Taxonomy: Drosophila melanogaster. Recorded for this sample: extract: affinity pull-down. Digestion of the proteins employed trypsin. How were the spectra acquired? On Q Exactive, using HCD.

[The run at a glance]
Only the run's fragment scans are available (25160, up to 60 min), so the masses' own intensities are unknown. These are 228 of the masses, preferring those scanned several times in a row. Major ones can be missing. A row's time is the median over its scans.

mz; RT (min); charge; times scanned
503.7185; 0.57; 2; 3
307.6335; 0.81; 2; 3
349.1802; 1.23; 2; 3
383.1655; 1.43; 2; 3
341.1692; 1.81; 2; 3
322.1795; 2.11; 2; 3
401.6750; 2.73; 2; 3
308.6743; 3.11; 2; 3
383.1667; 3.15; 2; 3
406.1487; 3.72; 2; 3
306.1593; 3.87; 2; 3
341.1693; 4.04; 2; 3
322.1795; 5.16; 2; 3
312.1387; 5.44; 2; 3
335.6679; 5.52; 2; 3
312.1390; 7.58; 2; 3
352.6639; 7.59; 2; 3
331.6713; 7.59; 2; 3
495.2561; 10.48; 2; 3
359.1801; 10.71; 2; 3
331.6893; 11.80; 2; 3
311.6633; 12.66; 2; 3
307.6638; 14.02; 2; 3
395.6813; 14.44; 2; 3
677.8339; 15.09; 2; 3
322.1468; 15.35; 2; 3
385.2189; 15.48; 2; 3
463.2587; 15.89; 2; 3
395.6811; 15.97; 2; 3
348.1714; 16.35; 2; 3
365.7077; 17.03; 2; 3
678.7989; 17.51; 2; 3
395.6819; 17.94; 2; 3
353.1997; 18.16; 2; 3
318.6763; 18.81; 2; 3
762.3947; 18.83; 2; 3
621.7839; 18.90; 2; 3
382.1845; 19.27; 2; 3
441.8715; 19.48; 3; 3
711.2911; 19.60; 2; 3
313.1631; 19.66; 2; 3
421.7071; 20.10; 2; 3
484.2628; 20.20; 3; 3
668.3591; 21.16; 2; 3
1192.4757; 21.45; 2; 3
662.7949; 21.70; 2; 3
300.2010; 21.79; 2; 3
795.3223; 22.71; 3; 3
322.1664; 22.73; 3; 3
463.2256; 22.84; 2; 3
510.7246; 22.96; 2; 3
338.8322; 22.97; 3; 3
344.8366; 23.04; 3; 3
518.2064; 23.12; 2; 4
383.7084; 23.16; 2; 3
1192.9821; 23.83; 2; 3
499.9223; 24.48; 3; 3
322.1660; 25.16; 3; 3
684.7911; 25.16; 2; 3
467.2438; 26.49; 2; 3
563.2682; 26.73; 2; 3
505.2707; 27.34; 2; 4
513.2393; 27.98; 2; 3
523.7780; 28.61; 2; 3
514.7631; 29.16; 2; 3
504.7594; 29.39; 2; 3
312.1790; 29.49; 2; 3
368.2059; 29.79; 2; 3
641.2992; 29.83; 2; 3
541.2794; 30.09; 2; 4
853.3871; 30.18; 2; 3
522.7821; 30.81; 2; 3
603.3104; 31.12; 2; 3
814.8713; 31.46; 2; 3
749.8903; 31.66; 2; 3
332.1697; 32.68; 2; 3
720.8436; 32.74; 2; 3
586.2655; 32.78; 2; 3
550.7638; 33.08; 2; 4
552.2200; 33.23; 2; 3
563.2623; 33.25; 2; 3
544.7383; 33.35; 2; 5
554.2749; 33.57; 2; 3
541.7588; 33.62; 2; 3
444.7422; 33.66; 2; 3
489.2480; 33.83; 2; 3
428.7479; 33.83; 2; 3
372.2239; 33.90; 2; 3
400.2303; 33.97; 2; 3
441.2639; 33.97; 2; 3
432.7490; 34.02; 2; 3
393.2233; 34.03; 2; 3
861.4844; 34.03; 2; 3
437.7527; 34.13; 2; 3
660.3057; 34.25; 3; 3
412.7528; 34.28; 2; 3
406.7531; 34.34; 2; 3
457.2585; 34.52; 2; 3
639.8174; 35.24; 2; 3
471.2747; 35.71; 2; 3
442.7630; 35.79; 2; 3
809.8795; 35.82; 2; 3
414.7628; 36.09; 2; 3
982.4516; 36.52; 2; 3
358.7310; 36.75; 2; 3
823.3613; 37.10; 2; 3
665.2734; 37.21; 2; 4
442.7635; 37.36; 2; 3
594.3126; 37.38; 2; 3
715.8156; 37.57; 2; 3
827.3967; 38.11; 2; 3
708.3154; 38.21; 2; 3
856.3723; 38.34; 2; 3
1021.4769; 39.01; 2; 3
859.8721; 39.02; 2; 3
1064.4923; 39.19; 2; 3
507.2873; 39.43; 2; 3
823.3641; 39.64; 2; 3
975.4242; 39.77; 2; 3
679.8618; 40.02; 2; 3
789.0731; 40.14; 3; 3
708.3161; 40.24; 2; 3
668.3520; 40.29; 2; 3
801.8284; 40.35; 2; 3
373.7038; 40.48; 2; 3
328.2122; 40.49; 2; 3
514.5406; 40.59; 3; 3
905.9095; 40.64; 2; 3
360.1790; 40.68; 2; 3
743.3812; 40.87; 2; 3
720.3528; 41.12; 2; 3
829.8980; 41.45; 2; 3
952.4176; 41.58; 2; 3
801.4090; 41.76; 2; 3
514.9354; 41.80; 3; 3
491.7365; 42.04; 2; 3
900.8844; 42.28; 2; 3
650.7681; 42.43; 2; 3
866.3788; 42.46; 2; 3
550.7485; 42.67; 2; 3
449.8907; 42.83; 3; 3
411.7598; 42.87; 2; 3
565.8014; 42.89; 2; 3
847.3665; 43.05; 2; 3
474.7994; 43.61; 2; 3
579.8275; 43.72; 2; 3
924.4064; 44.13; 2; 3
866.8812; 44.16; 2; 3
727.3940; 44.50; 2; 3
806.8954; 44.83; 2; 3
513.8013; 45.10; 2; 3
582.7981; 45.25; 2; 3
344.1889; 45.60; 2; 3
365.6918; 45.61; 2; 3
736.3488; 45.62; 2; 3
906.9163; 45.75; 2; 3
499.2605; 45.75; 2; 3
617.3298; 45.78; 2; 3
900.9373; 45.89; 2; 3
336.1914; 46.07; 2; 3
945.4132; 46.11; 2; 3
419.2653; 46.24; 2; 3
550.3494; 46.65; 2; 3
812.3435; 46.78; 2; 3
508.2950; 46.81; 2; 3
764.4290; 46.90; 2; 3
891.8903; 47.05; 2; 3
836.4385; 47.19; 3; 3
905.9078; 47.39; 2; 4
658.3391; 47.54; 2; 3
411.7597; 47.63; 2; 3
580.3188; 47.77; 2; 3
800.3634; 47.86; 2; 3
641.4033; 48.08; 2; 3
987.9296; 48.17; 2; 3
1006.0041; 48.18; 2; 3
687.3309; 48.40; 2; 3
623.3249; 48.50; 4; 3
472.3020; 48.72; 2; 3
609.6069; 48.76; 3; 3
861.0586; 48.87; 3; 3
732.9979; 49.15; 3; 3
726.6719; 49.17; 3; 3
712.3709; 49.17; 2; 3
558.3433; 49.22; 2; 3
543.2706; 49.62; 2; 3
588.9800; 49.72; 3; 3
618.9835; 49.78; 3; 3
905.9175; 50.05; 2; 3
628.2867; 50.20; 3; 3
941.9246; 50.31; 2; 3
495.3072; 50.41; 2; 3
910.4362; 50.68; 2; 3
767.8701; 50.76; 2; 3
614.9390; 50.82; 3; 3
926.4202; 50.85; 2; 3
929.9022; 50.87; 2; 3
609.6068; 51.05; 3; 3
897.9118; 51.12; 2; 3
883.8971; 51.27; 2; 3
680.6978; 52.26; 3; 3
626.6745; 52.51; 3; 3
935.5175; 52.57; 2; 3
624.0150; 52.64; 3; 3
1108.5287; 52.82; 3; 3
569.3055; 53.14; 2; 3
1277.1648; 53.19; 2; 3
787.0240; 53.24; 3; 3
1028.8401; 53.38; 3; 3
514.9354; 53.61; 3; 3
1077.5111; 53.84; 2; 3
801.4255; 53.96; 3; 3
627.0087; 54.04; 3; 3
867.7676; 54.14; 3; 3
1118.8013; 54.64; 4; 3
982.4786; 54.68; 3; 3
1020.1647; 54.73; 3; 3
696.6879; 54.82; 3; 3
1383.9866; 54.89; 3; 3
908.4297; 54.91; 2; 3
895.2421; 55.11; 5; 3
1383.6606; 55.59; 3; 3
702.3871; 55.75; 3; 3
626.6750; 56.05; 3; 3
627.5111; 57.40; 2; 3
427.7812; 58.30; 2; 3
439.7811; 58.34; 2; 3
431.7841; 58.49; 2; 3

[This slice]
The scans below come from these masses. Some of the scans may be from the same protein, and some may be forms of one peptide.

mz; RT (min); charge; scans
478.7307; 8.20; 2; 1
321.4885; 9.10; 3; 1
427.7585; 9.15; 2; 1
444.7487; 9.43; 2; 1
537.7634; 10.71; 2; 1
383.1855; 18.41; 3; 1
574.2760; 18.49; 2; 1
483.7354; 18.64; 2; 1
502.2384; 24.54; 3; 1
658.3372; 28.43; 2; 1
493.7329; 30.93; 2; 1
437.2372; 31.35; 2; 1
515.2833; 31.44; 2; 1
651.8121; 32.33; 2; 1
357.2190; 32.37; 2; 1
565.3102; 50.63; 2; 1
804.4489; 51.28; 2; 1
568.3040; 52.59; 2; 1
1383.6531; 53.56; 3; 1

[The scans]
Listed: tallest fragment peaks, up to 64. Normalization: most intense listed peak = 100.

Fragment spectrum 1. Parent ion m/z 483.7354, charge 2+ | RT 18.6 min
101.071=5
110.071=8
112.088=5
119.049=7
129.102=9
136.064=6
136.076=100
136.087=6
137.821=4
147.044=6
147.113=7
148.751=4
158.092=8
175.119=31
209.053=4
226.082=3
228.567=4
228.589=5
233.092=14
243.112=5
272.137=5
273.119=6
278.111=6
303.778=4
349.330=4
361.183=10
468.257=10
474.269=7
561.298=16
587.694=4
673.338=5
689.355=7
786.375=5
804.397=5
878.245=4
Assignments: 175.119 (y1), 361.183 (y3), 474.269 (y4), 561.298 (y5), 689.355 (y6), 278.111 (b2), 158.092 (y1-NH3), 272.137 (y2-H2O), 273.119 (y2-NH3), 786.375 (y7-NH3), 101.071 (imm. Q), 112.088 (imm. R-NH3), 136.076 (imm. Y)
Hits:
#1 YNQSLADR - 99%

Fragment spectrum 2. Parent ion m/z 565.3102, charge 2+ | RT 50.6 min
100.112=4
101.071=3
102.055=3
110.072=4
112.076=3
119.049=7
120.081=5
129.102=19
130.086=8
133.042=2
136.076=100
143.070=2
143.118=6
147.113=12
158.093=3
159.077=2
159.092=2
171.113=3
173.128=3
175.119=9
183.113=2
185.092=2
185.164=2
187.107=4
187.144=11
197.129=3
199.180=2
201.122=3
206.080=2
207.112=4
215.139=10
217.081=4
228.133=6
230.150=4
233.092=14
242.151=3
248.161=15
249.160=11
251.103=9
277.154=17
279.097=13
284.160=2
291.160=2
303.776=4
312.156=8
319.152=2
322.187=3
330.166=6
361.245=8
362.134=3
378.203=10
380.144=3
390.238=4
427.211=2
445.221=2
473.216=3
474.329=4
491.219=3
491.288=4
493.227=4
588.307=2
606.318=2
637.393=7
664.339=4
Assignments: 147.113 (y1), 248.161 (y2), 361.245 (y3), 474.329 (y4), 637.393 (y5), 279.097 (b2), 380.144 (b3), 493.227 (b4), 129.102 (y1-H2O), 130.086 (y1-NH3), 230.150 (y2-H2O), 362.134 (b3-H2O), 251.103 (a2), 187.144 (int. TI-CO), 197.129 (int. TI-H2O), 215.139 (int. TI), 217.081 (int. DT), 249.160 (int. IY-CO), 277.154 (int. IY), 312.156 (int. DTI-H2O), 330.166 (int. DTI), 378.203 (int. TIY), 390.238 (int. IYL), 491.288 (int. TIYL), 136.076 (imm. Y)
Hits:
#1 YDTIYLITK - 99%

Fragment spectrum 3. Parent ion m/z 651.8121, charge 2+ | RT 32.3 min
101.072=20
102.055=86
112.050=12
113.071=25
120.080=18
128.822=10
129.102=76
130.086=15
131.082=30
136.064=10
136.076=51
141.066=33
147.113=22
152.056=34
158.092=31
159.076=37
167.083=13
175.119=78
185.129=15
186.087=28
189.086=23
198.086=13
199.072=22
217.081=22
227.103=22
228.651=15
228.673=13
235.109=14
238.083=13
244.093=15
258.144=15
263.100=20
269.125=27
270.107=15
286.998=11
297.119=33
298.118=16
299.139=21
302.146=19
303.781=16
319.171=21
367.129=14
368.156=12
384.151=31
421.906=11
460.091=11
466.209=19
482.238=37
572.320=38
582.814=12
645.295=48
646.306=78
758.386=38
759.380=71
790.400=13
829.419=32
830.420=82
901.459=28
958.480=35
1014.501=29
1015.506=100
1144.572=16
Assignments: 175.119 (y1), 319.171 (y3), 482.238 (y4), 645.295 (y5), 758.386 (y6), 829.419 (y7), 1014.501 (y10), 159.076 (b2), 158.092 (y1-NH3), 302.146 (y3-NH3), 141.066 (b2-H2O), 270.107 (b3-H2O), 384.151 (b5-H2O), 131.082 (a2), 186.087 (int. GGA), 244.093 (int. EGG), 102.055 (imm. E), 136.076 (imm. Y), 830.420 (y7 M+1), 1015.506 (y10 M+1)
Hits:
#1 ASEGGAALYYGSR as its M+1 isotope - 99%

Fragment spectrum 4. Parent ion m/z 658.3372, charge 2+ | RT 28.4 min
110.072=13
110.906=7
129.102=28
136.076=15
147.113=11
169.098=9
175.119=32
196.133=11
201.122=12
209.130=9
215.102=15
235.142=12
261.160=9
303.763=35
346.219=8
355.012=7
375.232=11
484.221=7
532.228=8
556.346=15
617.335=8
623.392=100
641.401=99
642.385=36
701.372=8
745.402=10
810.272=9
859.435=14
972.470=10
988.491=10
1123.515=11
Assignments: 175.119 (y1), 375.232 (y3), 617.335 (y5), 745.402 (y6), 859.435 (y7), 988.491 (y8), 215.102 (b2)
Hits:
#1 VDLENQNQSLR - 90%

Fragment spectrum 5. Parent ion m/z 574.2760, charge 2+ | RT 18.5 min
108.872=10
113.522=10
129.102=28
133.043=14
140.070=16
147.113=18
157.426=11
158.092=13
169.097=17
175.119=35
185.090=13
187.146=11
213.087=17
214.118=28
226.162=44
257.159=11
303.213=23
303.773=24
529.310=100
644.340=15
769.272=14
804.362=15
Assignments: 175.119 (y1), 303.213 (y2), 529.310 (y4), 644.340 (y5), 804.362 (y6), 158.092 (y1-NH3), 213.087 (b2-H2O), 133.043 (imm. C(cam))
Hits:
#1 ETLC[+57.0215]DPEKR - 99%

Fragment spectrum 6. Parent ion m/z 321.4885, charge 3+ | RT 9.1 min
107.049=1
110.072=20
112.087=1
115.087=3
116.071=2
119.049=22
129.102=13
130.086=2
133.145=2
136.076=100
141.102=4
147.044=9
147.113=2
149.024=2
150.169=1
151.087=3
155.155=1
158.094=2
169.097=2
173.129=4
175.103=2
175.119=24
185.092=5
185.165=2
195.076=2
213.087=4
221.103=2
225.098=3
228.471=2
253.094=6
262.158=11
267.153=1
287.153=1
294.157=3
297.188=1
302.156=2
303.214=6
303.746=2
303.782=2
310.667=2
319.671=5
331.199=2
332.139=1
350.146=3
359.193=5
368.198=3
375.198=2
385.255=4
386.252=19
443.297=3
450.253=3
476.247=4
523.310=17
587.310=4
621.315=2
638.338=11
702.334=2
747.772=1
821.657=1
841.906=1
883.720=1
Assignments: 147.113 (y1), 359.193 (y3), 587.310 (y5), 294.157 (y5++), 702.334 (y6), 129.102 (y1-H2O), 130.086 (y1-NH3)
Hits:
#1 M[+15.9949]LDLDPDK - 45%
#2 something unlisted - 55%

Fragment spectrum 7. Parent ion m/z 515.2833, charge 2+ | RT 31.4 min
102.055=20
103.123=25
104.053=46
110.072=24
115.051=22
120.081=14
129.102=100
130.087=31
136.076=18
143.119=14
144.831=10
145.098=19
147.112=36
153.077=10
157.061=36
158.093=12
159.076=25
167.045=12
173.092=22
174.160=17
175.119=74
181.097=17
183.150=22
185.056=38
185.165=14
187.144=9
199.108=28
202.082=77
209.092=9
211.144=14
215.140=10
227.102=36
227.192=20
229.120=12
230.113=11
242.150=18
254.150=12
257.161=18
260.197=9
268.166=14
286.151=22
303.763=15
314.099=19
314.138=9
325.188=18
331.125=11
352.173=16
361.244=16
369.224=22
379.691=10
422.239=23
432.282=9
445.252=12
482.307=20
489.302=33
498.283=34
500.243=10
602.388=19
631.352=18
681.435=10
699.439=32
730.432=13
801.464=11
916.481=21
Assignments: 147.112 (y1), 260.197 (y2), 361.244 (y3), 432.282 (y4), 489.302 (y5), 602.388 (y6), 699.439 (y7), 202.082 (b2), 331.125 (b3), 129.102 (y1-H2O), 130.087 (y1-NH3), 681.435 (y7-H2O), 185.056 (b2-NH3), 314.099 (b3-NH3), 230.113 (int. GAT), 242.150 (int. LGA), 268.166 (int. PLG), 102.055 (imm. E)
Hits:
#1 SNEPLGATIK - 99%

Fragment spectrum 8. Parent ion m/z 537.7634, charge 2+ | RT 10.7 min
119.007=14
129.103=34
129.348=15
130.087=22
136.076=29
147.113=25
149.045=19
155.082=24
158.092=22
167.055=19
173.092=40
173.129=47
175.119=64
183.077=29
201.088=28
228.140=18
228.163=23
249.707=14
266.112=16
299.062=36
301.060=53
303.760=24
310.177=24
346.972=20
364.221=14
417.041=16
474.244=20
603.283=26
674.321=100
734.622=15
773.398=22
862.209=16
Assignments: 175.119 (y1), 474.244 (y4), 603.283 (y5), 674.321 (y6), 773.398 (y7), 201.088 (b2), 158.092 (y1-NH3), 183.077 (b2-H2O), 173.092 (a2)
Hits:
#1 EATVAENNAR - 99%

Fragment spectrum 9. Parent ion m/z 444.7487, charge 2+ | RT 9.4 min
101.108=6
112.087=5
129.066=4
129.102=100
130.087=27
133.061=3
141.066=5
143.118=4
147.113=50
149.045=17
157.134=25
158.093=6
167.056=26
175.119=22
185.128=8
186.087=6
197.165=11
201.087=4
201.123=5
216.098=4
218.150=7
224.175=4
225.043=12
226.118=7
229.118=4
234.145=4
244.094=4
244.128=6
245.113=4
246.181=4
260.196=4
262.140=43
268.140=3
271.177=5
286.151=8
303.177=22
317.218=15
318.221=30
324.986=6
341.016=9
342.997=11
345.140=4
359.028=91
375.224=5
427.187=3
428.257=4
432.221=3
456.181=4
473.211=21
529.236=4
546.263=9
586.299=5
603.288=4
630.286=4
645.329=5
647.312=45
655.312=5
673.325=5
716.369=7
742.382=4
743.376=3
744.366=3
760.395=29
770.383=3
Assignments: 175.119 (y1), 303.177 (y2), 432.221 (y3), 546.263 (y4), 647.312 (y5), 760.395 (y6), 158.093 (y1-NH3), 286.151 (y2-NH3), 529.236 (y4-NH3), 630.286 (y5-NH3), 742.382 (y6-H2O), 743.376 (y6-NH3), 224.175 (b2-H2O), 101.108 (a1), 345.140 (int. TNE), 112.087 (imm. R-NH3)
Hits:
#1 KLTNEQR - 99%

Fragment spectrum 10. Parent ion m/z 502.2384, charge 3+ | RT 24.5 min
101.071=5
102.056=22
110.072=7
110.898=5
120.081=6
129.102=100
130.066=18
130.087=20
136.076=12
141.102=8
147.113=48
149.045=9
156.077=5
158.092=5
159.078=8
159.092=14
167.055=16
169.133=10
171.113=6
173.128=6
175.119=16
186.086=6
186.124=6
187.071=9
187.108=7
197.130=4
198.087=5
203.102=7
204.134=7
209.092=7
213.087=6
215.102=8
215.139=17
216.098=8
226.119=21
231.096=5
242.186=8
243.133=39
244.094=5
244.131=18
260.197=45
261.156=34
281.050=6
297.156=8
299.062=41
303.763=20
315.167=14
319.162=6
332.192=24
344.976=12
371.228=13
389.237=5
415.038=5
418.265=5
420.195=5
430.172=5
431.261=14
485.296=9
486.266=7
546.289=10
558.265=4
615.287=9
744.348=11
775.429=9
Assignments: 147.113 (y1), 261.156 (y2), 332.192 (y3), 431.261 (y4), 546.289 (y5), 186.124 (b2), 315.167 (b3), 558.265 (b5), 615.287 (b6), 129.102 (y1-H2O), 130.087 (y1-NH3), 244.131 (y2-NH3), 744.348 (y7-NH3), 297.156 (b3-H2O), 244.094 (int. GGE), 430.172 (int. GEWG), 102.056 (imm. E), 159.092 (imm. W)
Hits:
#1 KGEWGGENTDVANK - 99%

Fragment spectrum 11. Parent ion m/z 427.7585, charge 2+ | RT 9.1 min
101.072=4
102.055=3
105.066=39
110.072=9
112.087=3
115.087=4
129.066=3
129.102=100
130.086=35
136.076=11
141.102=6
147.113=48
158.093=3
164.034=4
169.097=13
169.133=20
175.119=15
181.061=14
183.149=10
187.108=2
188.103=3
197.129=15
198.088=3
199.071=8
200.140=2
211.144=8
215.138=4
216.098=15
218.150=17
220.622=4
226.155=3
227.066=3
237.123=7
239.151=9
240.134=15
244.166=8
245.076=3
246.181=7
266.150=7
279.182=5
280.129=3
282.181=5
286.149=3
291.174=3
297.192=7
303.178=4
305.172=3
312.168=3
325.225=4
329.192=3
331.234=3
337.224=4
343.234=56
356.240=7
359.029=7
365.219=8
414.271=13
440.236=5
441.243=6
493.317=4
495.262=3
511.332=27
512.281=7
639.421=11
Assignments: 147.113 (y1), 246.181 (y2), 343.234 (y3), 414.271 (y4), 639.421 (y6), 216.098 (b2), 441.243 (b4), 512.281 (b5), 305.172 (b6++), 129.102 (y1-H2O), 130.086 (y1-NH3), 325.225 (y3-H2O), 198.088 (b2-H2O), 199.071 (b2-NH3), 188.103 (a2), 266.150 (int. PAP), 297.192 (int. KPA), 365.219 (int. PAPV), 101.072 (imm. Q)
Hits:
#1 SQKPAPVK - 99%

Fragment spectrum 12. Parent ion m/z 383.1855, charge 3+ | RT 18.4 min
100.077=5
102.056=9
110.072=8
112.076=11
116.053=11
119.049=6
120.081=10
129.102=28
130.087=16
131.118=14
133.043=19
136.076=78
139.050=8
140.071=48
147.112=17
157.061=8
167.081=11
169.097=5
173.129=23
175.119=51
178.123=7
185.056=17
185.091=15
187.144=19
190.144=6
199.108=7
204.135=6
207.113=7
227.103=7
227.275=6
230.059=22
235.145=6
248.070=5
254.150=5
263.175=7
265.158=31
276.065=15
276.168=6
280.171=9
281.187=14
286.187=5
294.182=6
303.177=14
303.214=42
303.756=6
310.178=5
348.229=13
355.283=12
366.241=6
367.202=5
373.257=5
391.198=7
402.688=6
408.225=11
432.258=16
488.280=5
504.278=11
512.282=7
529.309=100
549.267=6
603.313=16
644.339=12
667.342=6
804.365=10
Same neutral mass as scan 5, at another charge and at about the same time. The peaks in common include that scan's y1, y2, y4, y5 and y6.
Assignments: 175.119 (y1), 303.214 (y2), 432.258 (y3), 529.309 (y4), 265.158 (y4++), 644.339 (y5), 804.365 (y6), 402.688 (y6++), 286.187 (y2-NH3), 512.282 (y4-NH3), 102.056 (a1), 133.043 (imm. C(cam))
Hits:
#1 ETLC[+57.0215]DPEKR - 99%

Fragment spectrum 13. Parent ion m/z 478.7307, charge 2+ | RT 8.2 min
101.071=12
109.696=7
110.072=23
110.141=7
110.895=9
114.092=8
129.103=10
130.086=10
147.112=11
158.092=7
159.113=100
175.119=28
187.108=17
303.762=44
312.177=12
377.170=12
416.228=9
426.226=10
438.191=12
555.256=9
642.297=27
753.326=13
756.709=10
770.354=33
Assignments: 175.119 (y1), 312.177 (y2), 426.226 (y3), 555.256 (y4), 642.297 (y5), 770.354 (y6), 187.108 (b2), 158.092 (y1-NH3), 753.326 (y6-NH3), 377.170 (y6-NH3++), 159.113 (a2), 101.071 (imm. Q), 110.072 (imm. H)
Hits:
#1 SVQSENHR - 99%

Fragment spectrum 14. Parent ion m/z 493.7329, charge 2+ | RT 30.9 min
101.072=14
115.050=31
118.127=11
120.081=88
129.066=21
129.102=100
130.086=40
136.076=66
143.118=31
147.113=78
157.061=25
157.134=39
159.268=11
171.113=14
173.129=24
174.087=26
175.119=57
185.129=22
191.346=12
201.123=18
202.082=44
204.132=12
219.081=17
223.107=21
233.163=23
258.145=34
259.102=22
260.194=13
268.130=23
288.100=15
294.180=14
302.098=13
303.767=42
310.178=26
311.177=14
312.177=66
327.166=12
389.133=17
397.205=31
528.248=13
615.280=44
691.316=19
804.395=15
Assignments: 147.113 (y1), 310.178 (y2), 397.205 (y3), 528.248 (y4), 615.280 (y5), 202.082 (b2), 259.102 (b3), 129.102 (y1-H2O), 130.086 (y1-NH3), 174.087 (a2), 258.145 (int. SGI), 136.076 (imm. Y)
Hits:
#1 NSGISMSYK - 99%

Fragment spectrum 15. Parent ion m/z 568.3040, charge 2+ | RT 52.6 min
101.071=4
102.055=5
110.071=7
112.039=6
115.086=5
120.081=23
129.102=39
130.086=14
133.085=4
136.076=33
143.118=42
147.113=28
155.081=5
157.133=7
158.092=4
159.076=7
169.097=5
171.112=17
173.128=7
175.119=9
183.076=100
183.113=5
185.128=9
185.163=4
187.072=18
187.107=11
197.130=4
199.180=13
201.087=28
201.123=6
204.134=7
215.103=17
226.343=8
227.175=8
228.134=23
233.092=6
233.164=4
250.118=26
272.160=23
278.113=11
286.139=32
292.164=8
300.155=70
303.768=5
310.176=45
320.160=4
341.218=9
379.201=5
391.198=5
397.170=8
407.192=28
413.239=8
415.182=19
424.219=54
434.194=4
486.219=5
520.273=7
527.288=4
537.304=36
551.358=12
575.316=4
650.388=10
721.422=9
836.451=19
Assignments: 147.113 (y1), 310.176 (y2), 424.219 (y3), 537.304 (y4), 650.388 (y5), 721.422 (y6), 836.451 (y7), 201.087 (b2), 300.155 (b3), 415.182 (b4), 486.219 (b5), 129.102 (y1-H2O), 130.086 (y1-NH3), 292.164 (y2-H2O), 407.192 (y3-NH3), 520.273 (y4-NH3), 183.076 (b2-H2O), 397.170 (b4-H2O), 102.055 (a1), 272.160 (a3), 143.118 (int. AV-CO), 157.133 (int. AI-CO), 159.076 (int. DA-CO), 171.112 (int. AV), 185.128 (int. AI), 187.072 (int. DA), 187.107 (int. VD-CO), 199.180 (int. II-CO), 215.103 (int. VD), 227.175 (int. II), 228.134 (int. IN), 250.118 (int. NY-CO), 278.113 (int. NY), 286.139 (int. AVD), 341.218 (int. IIN), 391.198 (int. INY), 413.239 (int. DAII), 136.076 (imm. Y)
Hits:
#1 [+42.0106]-SAVDAIINYK - 99%

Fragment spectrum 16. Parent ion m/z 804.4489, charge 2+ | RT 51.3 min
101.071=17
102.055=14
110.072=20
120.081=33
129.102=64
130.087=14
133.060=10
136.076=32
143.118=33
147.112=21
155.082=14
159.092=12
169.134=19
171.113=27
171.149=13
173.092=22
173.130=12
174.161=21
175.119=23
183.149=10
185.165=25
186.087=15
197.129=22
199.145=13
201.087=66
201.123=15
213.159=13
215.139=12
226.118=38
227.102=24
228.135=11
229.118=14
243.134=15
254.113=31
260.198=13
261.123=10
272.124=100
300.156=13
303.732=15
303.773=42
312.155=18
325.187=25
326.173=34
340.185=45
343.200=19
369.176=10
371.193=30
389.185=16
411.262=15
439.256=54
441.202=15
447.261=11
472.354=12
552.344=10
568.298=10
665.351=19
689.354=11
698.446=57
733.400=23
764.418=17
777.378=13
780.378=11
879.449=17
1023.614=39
Assignments: 147.112 (y1), 260.198 (y2), 472.354 (y4), 698.446 (y6), 1023.614 (y9), 201.087 (b2), 272.124 (b3), 371.193 (b4), 129.102 (y1-H2O), 130.087 (y1-NH3), 254.113 (b3-H2O), 102.055 (a1), 173.092 (a2), 343.200 (a4), 312.155 (int. VDP), 326.173 (int. PVE), 340.185 (int. PEL), 439.256 (int. PELV), 441.202 (int. DPVE), 552.344 (int. PELVI), 665.351 (int. PVEPEL)
Hits:
#1 EAAVVDPVEPELVIK - 99%

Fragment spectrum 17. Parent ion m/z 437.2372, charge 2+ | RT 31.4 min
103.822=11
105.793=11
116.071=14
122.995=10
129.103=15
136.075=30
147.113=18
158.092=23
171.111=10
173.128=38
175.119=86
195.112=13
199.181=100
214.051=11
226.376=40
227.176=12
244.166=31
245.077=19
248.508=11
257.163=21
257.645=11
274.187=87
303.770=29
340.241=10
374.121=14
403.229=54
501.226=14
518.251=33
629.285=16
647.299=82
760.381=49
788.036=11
Assignments: 175.119 (y1), 274.187 (y2), 403.229 (y3), 518.251 (y4), 647.299 (y5), 760.381 (y6), 227.176 (b2), 158.092 (y1-NH3), 257.163 (y2-NH3), 501.226 (y4-NH3), 629.285 (y5-H2O), 199.181 (a2), 245.077 (int. ED), 374.121 (int. EDE)
Hits:
#1 LLEDEVR - 99%

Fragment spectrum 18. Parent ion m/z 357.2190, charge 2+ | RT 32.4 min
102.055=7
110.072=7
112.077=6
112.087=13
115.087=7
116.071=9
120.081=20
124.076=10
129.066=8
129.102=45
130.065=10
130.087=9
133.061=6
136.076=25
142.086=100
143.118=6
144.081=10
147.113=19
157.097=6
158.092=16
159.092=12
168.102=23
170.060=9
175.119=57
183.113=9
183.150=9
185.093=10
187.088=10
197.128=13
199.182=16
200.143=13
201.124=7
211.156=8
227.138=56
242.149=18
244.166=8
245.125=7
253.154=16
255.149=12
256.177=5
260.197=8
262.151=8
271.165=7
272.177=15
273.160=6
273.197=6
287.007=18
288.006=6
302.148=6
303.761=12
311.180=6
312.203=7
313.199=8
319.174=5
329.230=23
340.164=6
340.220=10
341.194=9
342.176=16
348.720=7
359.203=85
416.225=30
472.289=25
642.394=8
Assignments: 175.119 (y1), 262.151 (y2), 359.203 (y3), 472.289 (y4), 642.394 (y6), 129.066 (b2), 242.149 (b3), 158.092 (y1-NH3), 245.125 (y2-NH3), 341.194 (y3-H2O), 342.176 (y3-NH3), 112.087 (imm. R-NH3)
Hits:
#1 AGLIPSR - 90%

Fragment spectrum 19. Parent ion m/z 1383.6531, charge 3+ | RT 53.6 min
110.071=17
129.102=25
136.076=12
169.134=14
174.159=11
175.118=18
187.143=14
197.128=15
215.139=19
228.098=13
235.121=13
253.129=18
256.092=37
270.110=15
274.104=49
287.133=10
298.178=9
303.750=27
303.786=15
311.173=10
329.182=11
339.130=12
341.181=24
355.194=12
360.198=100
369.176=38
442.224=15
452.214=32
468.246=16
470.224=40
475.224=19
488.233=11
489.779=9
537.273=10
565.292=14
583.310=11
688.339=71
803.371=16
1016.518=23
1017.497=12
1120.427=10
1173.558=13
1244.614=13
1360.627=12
Assignments: none
Hits: unassigned

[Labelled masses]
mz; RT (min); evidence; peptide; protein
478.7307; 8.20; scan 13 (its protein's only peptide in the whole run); SVQSENHR; Ddc (rests on one peptide)
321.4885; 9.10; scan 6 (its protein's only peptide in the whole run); M[+15.9949]LDLDPDK (only a guess); Cdk12, if the peptide is right (rests on one peptide)
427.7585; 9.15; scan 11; SQKPAPVK; RpL28
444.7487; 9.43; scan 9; KLTNEQR; RpL5
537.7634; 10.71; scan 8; EATVAENNAR; LamC
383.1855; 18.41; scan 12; ETLC[+57.0215]DPEKR; jdp
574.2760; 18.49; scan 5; ETLC[+57.0215]DPEKR; jdp
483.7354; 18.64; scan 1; YNQSLADR; LamC
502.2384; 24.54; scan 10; KGEWGGENTDVANK; jdp
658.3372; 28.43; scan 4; VDLENQNQSLR; LamC
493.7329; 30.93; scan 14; NSGISMSYK; jdp
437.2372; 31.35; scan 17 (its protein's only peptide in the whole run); LLEDEVR; ND-SGDH (rests on one peptide)
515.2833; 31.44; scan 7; SNEPLGATIK; metro
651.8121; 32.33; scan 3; ASEGGAALYYGSR as its M+1 isotope; jdp
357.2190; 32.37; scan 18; AGLIPSR; metro
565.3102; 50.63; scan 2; YDTIYLITK; Chc
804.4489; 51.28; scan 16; EAAVVDPVEPELVIK; hydroxyacylglutathione hydrolase (H1UUD4)
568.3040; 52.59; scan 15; [+42.0106]-SAVDAIINYK; jdp
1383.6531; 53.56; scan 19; unknown; -

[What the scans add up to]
- Scans 1, 4 and 8: 3 peptides of Lamin-C (LamC, Q03427). These scans cover residues 141-150, 163-170 and 206-216 of its 621 residues.
- Scans 3, 5, 10, 12, 14 and 15: 5 peptides of J domain-containing protein (jdp, Q9TVP3). These scans cover residues 2-11, 67-75, 83-91 and 163-189 of its 195 residues.
- Scans 7 and 18: 2 peptides of Menage a trois, isoform C (metro, B7YZF0). These scans cover residues 147-156 and 286-292 of its 585 residues.